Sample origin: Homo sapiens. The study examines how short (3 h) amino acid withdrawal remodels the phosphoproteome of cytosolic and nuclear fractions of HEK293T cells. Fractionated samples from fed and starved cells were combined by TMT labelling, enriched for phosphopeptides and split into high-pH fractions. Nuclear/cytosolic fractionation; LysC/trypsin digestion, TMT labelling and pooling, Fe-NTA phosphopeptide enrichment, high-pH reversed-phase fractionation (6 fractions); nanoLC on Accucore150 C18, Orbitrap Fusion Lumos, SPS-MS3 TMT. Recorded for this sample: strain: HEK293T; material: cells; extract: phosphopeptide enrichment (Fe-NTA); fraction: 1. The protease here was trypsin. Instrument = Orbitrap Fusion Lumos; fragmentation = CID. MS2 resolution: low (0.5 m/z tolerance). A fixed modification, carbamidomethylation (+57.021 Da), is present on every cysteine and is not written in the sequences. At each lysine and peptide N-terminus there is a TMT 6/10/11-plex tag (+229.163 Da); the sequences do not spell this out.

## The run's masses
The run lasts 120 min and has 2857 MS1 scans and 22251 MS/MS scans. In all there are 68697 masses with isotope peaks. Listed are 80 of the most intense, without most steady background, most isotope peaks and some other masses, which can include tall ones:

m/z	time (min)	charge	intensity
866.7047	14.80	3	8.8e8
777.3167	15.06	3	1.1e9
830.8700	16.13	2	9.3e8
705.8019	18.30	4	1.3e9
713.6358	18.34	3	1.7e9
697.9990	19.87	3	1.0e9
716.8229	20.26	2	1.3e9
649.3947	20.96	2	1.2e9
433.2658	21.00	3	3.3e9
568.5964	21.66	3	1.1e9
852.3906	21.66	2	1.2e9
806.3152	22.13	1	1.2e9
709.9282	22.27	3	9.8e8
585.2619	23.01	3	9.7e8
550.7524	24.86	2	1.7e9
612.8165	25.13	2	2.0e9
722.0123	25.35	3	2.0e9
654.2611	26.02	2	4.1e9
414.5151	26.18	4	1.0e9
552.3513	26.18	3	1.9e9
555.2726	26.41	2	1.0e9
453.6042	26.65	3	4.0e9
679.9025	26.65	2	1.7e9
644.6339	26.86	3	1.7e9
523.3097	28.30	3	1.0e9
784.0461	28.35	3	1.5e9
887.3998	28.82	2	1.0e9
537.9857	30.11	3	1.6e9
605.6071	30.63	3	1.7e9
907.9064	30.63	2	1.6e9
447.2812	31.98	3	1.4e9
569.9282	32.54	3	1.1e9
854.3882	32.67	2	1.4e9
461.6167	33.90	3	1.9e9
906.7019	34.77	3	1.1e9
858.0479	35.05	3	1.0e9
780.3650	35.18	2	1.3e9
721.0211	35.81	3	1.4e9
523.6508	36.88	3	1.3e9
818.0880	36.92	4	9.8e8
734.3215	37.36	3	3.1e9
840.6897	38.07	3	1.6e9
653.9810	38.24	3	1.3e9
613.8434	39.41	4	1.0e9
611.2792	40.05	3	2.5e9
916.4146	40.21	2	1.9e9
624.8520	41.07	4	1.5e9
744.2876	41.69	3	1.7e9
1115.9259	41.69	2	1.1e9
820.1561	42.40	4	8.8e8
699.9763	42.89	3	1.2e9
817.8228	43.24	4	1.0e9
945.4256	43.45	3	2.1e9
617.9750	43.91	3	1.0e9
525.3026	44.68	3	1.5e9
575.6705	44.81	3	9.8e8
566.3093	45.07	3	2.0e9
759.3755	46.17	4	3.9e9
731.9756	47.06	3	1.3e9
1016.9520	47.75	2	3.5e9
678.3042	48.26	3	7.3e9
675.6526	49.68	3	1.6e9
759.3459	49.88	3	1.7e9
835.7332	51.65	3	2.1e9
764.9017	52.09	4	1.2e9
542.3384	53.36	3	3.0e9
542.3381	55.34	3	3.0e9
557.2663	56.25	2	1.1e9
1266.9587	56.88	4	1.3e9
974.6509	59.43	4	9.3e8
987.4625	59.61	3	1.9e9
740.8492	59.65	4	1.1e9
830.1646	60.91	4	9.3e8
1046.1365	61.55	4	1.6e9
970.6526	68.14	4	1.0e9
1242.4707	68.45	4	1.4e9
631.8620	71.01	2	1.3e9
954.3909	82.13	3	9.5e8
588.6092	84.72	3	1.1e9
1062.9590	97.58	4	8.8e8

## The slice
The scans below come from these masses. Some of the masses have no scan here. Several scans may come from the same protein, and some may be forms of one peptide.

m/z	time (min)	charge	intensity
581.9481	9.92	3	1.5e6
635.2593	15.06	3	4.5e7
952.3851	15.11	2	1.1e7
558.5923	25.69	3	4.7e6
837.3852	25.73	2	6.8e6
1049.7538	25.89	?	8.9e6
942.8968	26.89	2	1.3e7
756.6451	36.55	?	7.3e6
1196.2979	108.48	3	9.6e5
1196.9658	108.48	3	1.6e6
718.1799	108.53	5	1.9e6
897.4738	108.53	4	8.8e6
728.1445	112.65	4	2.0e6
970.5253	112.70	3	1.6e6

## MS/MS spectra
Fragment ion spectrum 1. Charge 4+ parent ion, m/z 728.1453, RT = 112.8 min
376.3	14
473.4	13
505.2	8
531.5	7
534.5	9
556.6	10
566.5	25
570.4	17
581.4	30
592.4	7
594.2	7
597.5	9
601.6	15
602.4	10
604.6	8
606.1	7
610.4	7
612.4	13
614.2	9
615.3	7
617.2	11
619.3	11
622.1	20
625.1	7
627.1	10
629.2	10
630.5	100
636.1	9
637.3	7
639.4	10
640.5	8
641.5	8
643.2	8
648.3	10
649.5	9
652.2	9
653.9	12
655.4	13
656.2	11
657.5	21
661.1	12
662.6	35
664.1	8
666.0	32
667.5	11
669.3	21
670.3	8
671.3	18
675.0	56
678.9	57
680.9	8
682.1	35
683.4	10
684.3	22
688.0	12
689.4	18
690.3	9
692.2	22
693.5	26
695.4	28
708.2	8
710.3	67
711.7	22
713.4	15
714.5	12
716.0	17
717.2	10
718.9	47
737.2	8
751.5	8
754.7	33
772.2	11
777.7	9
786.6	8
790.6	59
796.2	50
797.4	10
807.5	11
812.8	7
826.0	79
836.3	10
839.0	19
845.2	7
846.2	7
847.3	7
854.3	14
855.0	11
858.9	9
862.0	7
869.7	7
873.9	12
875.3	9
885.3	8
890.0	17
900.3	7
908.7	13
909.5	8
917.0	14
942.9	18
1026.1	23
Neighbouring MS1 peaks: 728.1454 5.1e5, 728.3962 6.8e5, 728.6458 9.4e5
Proposed sequence: SLFGYSPAAATAAAAAGAPALLS[+79.9663]PPK
Match probability: 99%
Annotated peaks: y1 = 376.3; y2 = 473.4; y3 = 570.4; y10++ = 630.5; y11++ = 666.0; b14++ = 754.7; b15++ = 790.6; b16++ = 826.0; b18++ = 890.0; y4-H3PO4 = 639.4; y17-H3PO4++ = 845.2; b13-H2O++ = 710.3

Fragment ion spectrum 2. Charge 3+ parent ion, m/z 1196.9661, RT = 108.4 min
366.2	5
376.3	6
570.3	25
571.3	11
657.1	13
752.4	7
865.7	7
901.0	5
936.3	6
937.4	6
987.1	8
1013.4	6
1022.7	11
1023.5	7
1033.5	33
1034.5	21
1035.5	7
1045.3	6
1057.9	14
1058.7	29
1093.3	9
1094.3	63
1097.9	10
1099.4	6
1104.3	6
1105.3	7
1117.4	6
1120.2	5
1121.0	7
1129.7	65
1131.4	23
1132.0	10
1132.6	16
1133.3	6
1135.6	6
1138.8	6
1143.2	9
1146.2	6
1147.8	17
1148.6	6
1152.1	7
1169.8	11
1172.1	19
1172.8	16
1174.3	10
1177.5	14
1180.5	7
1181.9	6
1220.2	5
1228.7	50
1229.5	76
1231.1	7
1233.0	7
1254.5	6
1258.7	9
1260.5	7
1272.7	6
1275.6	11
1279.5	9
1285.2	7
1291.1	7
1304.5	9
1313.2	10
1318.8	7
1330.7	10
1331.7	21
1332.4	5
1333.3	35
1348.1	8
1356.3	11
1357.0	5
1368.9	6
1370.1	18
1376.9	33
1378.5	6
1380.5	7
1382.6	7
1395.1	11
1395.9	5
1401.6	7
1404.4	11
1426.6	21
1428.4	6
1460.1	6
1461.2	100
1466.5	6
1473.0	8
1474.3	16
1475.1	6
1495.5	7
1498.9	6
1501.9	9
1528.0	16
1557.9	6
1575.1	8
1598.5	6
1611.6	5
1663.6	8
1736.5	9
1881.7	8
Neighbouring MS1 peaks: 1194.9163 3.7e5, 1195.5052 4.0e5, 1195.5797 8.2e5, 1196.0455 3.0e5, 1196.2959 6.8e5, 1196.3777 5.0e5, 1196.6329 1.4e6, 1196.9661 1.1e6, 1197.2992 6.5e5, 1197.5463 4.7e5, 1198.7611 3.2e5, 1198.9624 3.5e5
Proposed sequence: RPSYSSSLFGYSPAAATAAAAAGAPALLS[+79.9663]PPK with an M+2 precursor
Match probability: 99%
Annotated peaks: y1 = 376.3; y7 = 1034.5; y11 = 1330.7; y12 = 1401.6; b9 = 1254.5; b15++ = 901.0; b16++ = 936.3; b17++ = 987.1; b18++ = 1022.7; b19++ = 1057.9; b20++ = 1093.3; b24++ = 1228.7; y5-H3PO4 = 752.4; y8-H3PO4 = 1033.5; y26-H2O++ = 1331.7; y3 or b3 = 570.3; y7 iso1 = 1035.5

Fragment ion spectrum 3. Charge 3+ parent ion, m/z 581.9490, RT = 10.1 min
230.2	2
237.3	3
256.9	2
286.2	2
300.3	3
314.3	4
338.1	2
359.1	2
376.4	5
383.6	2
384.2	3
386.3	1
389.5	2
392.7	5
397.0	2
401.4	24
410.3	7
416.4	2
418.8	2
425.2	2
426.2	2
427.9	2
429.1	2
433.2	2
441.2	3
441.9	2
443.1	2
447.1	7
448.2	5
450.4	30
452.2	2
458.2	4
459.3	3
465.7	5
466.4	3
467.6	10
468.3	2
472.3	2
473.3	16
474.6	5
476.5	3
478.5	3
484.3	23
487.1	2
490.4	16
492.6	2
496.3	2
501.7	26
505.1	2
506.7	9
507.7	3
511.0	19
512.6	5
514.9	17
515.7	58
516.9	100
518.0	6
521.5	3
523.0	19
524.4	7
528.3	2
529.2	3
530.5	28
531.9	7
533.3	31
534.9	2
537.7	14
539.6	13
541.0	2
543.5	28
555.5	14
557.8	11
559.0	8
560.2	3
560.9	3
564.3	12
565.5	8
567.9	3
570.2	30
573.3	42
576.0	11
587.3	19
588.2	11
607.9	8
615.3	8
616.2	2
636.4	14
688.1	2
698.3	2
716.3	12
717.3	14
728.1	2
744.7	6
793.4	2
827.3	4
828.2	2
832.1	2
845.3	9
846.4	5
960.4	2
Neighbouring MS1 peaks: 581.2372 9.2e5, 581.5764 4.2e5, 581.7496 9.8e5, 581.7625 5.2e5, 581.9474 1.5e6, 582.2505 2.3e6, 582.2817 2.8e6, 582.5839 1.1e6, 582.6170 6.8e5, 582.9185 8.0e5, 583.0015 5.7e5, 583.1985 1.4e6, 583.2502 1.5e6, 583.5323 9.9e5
Proposed sequence: RGS[+79.9663]SSDEEGGPK
Match probability: 90%
Competing matches: RGSS[+79.9663]SDEEGGPK, 5%
Annotated peaks for the first candidate: y2 = 473.3; y4 = 587.3; y5 = 716.3; y6 = 845.3; y7 = 960.4; b6++ = 450.4; b7++ = 514.9; b10++ = 636.4; b4-H3PO4++ = 300.3; b6-H3PO4++ = 401.4; b7-H3PO4++ = 465.7; y8-NH3++ or y8-H2O++ = 515.7; y3 or b8-H3PO4++ = 530.5; b8-H2O++ or y4-NH3 = 570.2; p-H2O+++ = 576.0; y6 iso1 = 846.4

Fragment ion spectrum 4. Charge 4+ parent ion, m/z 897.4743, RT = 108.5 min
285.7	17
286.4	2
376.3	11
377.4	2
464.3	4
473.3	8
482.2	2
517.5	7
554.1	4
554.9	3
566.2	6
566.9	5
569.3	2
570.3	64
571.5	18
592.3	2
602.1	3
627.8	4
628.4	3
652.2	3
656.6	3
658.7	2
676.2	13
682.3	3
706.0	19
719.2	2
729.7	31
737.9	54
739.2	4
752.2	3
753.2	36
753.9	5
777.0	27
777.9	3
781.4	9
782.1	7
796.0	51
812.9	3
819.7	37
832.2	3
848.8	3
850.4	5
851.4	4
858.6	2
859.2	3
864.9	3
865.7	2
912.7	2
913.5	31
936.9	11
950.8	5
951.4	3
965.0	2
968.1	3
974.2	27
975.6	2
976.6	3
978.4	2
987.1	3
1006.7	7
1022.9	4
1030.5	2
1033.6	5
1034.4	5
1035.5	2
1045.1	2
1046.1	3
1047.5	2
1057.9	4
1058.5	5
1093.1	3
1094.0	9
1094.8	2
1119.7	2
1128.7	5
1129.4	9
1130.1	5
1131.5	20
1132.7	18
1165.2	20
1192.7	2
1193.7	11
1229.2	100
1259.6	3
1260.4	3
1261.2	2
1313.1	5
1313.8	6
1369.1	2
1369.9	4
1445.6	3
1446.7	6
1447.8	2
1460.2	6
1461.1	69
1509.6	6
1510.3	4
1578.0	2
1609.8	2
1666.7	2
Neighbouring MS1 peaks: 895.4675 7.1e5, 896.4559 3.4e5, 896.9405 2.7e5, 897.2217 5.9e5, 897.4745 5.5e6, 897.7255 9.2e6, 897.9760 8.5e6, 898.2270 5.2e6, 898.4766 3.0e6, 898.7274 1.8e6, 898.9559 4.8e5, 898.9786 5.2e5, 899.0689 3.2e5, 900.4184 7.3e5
Proposed sequence: RPSYSSSLFGYSPAAATAAAAAGAPALLS[+79.9663]PPK
Match probability: 99%
Annotated peaks: y1 = 376.3; y2 = 473.3; y5 = 850.4; y6++ = 482.2; y8 = 1131.5; y10 = 1259.6; y16++ = 858.6; b9++ = 627.8; b11++ = 737.9; b12++ = 781.4; b16++ = 936.9; b17++ = 987.1; b20++ = 1094.0; b27++ = 1369.1; y8-H3PO4 = 1033.6; a11 = 1446.7; b3++ or y3++ = 285.7; y3 or b3 = 570.3; b21++ or y22-H2O++ = 1129.4; y1 iso1 = 377.4; y8 iso1 = 1132.7

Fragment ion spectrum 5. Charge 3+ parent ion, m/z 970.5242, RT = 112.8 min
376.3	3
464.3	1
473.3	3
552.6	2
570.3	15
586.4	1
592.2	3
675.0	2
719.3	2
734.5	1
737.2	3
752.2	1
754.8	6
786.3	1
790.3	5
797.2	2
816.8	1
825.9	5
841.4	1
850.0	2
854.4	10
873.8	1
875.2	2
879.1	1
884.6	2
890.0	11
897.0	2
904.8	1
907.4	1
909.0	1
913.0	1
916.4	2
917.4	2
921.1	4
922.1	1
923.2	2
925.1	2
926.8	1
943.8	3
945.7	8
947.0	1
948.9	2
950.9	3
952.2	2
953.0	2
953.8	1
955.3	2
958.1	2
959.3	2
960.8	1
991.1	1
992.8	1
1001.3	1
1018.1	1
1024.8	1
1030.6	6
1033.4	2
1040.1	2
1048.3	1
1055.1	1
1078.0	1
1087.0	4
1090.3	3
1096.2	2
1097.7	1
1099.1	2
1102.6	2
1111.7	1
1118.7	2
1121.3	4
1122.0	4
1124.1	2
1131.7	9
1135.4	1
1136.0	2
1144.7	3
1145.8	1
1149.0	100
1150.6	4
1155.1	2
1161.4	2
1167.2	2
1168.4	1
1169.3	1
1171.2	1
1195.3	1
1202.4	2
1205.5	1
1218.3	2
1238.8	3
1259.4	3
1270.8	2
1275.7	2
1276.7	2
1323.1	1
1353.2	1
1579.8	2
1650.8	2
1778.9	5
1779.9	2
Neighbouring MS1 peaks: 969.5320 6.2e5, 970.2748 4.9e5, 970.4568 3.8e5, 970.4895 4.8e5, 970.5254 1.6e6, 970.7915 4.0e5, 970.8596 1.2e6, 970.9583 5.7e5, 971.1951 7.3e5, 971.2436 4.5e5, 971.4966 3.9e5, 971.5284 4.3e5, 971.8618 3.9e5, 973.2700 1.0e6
The same neutral mass as scan 1, in a different charge state and at about the same time. Recurring here: scan 1's b14++, b15++, b16++, b18++, y1, y2 and y3.
Proposed sequence: SLFGYSPAAATAAAAAGAPALLS[+79.9663]PPK
Match probability: 99%
Annotated peaks: y1 = 376.3; y2 = 473.3; y3 = 570.3; y8 = 1131.7; b6 = 884.6; b14++ = 754.8; b15++ = 790.3; b16++ = 825.9; b17++ = 854.4; b18 = 1778.9; b18++ = 890.0; b21++ = 1030.6; b22++ = 1087.0; b23-H3PO4++ = 1122.0; b18 iso1 = 1779.9

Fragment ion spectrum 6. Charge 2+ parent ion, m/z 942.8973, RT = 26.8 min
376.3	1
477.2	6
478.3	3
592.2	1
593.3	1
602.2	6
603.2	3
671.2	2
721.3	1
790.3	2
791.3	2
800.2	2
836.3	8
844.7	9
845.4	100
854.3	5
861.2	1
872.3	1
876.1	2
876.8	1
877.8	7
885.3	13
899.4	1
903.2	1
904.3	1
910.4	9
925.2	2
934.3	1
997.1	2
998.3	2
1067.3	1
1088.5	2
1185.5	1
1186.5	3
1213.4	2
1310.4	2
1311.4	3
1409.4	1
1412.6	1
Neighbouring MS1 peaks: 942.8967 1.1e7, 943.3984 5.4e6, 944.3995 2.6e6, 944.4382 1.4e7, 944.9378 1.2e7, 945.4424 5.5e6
Proposed sequence: EQDS[+79.9663]EVS[+79.9663]EDTK
Match probability: 90%
Annotated peaks: y2 = 477.2; y4 = 721.3; b3 = 602.2; b6 = 997.1; y5-H3PO4 = 790.3; y8-H3PO4 = 1185.5; b4-H3PO4 = 671.2; b6-H3PO4 = 899.4; b9-H3PO4 = 1310.4; b3 iso1 = 603.2

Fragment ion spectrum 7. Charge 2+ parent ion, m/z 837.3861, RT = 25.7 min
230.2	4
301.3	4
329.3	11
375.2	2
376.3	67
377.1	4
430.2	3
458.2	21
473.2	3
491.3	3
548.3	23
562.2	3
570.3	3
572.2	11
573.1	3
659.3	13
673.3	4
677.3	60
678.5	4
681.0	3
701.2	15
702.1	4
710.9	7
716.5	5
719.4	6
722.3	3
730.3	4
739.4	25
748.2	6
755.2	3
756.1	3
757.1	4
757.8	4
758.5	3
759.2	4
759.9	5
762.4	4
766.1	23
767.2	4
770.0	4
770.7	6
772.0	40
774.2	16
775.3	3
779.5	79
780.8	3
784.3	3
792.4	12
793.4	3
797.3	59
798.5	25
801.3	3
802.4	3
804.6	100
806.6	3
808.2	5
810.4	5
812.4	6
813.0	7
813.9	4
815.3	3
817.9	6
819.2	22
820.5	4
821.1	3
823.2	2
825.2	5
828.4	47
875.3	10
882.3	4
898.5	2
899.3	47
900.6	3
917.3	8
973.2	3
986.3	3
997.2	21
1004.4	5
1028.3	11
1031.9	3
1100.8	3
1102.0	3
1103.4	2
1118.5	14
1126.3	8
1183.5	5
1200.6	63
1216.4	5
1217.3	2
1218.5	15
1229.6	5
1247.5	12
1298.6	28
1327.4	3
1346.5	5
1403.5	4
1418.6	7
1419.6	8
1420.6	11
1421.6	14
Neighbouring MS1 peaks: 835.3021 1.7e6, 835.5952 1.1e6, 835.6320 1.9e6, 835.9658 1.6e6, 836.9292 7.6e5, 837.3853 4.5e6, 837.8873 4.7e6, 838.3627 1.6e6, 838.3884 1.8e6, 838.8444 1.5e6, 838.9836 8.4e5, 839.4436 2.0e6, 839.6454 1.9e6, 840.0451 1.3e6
Proposed sequence: VENET[+79.9663]DEGDK
Match probability: 99%
Annotated peaks: y1 = 376.3; y2 = 491.3; y3 = 548.3; y4 = 677.3; y5 = 792.4; y8 = 1216.4; b1 = 329.3; b2 = 458.2; b3 = 572.2; b4 = 701.2; b5 = 882.3; b6 = 997.2; b7 = 1126.3; b8 = 1183.5; b9 = 1298.6; y2-H2O = 473.2; y4-H2O = 659.3; y5-H2O = 774.2; y6-H3PO4 = 875.3; y7-H3PO4 = 1004.4; y8-H3PO4 = 1118.5; y9-H3PO4 = 1247.5; y9-H2O = 1327.4; b5-H3PO4 = 784.3; b6-H3PO4 = 899.3; b7-H3PO4 = 1028.3; b9-H3PO4 = 1200.6; a1 = 301.3; a2 = 430.2; p-H2O++ = 828.4; b3 iso1 = 573.1; y4 iso1 = 678.5; b4 iso1 = 702.1; y5 iso1 = 793.4; y8 iso1 = 1217.3

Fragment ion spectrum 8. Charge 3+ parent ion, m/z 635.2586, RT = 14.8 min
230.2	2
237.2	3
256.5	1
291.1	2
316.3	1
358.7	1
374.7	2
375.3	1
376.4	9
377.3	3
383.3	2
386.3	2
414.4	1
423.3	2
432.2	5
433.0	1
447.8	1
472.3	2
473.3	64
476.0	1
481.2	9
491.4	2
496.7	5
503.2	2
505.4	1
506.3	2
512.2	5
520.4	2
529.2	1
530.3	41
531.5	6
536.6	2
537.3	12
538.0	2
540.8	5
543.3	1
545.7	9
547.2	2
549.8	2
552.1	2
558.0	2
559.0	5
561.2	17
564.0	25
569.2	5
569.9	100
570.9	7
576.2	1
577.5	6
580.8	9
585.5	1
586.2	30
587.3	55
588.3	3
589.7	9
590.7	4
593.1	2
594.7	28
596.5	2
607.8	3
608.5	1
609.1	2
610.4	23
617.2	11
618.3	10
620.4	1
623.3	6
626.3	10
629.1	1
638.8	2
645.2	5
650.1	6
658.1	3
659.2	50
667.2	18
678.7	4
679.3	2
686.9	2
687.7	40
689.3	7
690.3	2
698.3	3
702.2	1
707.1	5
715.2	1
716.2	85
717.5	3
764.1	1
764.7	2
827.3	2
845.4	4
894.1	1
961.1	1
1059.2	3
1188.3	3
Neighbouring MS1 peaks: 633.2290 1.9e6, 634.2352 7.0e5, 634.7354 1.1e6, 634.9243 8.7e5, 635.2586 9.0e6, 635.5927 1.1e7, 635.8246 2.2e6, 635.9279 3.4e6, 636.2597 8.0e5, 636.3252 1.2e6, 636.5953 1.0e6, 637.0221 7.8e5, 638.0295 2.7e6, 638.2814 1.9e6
Relative to scan 3, the neutral mass is about 159.93 Da heavier. The peaks in common include that scan's y2, y4 and y6. Shifted by that mass, divided by the ion's charge: that scan's b7++ to 594.7.
Proposed sequence: RGS[+79.9663]S[+79.9663]S[+79.9663]DEEGGPK
Match probability: 95%
Annotated peaks: y1 = 376.4; y2 = 473.3; y2++ = 237.2; y3 = 530.3; y4 = 587.3; y6 = 845.4; y6++ = 423.3; y8++ = 564.0; b6 = 1059.2; b7 = 1188.3; b7++ = 594.7; b8++ = 659.2; b9++ = 687.7; y4-H2O = 569.2; y5-H2O = 698.3; b7-H3PO4++ = 545.7; b10-H3PO4++ = 667.2; b6-H3PO4++ or y7++ = 481.2; b3 or b8-H3PO4++ = 610.4; b10++ or y5 = 716.2; y1 iso1 = 377.3; y4 iso1 = 588.3

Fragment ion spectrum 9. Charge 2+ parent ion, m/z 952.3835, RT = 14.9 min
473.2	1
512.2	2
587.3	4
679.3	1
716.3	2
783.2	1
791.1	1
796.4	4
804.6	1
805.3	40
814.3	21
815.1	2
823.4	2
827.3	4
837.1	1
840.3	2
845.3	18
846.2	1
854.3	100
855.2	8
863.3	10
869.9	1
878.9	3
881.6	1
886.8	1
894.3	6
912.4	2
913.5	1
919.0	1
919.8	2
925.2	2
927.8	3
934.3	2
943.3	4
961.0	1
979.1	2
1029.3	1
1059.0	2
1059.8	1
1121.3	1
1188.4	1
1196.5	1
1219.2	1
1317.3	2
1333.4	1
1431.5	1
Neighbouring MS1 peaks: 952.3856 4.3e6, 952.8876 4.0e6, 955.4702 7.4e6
Against scan 3, the neutral mass is about 159.93 Da heavier. Shared peaks include that scan's y4, y5 and y6.
Proposed sequence: RGS[+79.9663]S[+79.9663]S[+79.9663]DEEGGPK
Match probability: 85%
Competing matches: something else, 15%
Annotated peaks: y4 = 587.3; y5 = 716.3; y6 = 845.3; y6-H2O = 827.3; y8-H3PO4 = 1029.3; b4-H3PO4 = 679.3; b5-H3PO4 = 846.2; b10-H3PO4 = 1333.4

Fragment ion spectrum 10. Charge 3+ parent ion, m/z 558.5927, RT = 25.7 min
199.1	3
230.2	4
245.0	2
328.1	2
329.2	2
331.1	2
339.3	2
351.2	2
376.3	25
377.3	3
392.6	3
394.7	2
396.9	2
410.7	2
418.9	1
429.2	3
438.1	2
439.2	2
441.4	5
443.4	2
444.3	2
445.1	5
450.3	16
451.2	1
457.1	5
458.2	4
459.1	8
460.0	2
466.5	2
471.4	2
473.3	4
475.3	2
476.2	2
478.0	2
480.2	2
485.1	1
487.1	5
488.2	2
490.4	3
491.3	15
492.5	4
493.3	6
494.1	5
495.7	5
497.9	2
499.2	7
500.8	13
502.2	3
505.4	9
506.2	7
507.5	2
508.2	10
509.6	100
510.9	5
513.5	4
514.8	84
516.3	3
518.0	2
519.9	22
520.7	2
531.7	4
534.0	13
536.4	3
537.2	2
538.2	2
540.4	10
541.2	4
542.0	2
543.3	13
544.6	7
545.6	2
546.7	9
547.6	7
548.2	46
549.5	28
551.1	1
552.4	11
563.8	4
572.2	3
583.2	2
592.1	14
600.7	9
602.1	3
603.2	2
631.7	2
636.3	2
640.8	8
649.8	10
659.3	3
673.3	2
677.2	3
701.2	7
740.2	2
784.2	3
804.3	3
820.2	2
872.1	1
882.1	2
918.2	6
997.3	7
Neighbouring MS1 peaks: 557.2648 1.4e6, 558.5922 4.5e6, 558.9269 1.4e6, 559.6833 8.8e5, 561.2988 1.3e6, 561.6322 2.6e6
Same neutral mass as scan 7, at another charge and at about the same time. Shared peaks include scan 7's b1, b3, b6, y1, y2 and y3.
Proposed sequence: VENET[+79.9663]DEGDK
Match probability: 99%
Annotated peaks: y1 = 376.3; y2 = 491.3; y3 = 548.2; b1 = 329.2; b3 = 572.2; b6 = 997.3; b8++ = 592.1; b9++ = 649.8; y2-H2O = 473.3; y4-H2O = 659.3; b6-H3PO4++ = 450.3; b7-H3PO4++ = 514.8; b9-H3PO4++ = 600.7; b9-H2O++ = 640.8; b8-H3PO4++ or y7-NH3++ = 543.3; y1 iso1 = 377.3; y2 iso1 = 492.5

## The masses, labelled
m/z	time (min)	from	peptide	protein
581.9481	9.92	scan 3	RGS[+79.9663]SSDEEGGPK (site uncertain)	AKAP12
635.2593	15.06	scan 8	RGS[+79.9663]S[+79.9663]S[+79.9663]DEEGGPK	AKAP12
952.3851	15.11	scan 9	RGS[+79.9663]S[+79.9663]S[+79.9663]DEEGGPK	AKAP12
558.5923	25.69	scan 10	VENET[+79.9663]DEGDK	SMARCC1
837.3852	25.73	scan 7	VENET[+79.9663]DEGDK	SMARCC1
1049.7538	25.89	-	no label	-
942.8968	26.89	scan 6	EQDS[+79.9663]EVS[+79.9663]EDTK	SMARCC1
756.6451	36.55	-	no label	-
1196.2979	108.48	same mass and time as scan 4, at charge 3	RPSYSSSLFGYSPAAATAAAAAGAPALLS[+79.9663]PPK	ARID3B
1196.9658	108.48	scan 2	RPSYSSSLFGYSPAAATAAAAAGAPALLS[+79.9663]PPK with an M+2 precursor	ARID3B
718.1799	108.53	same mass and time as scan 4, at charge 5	RPSYSSSLFGYSPAAATAAAAAGAPALLS[+79.9663]PPK	ARID3B
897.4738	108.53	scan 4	RPSYSSSLFGYSPAAATAAAAAGAPALLS[+79.9663]PPK	ARID3B
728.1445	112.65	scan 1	SLFGYSPAAATAAAAAGAPALLS[+79.9663]PPK	ARID3B
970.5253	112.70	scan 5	SLFGYSPAAATAAAAAGAPALLS[+79.9663]PPK	ARID3B

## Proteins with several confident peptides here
- Scans 1, 2, 4 and 5: 2 peptides of AT-rich interactive domain-containing protein 3B (ARID3B, Q8IVW6). These scans cover residues 328-359 of its 561 residues.
- Scans 6, 7 and 10: 2 peptides of SWI/SNF complex subunit SMARCC1 (SMARCC1, Q92922). These scans cover residues 797-806 and 819-829 of its 1105 residues.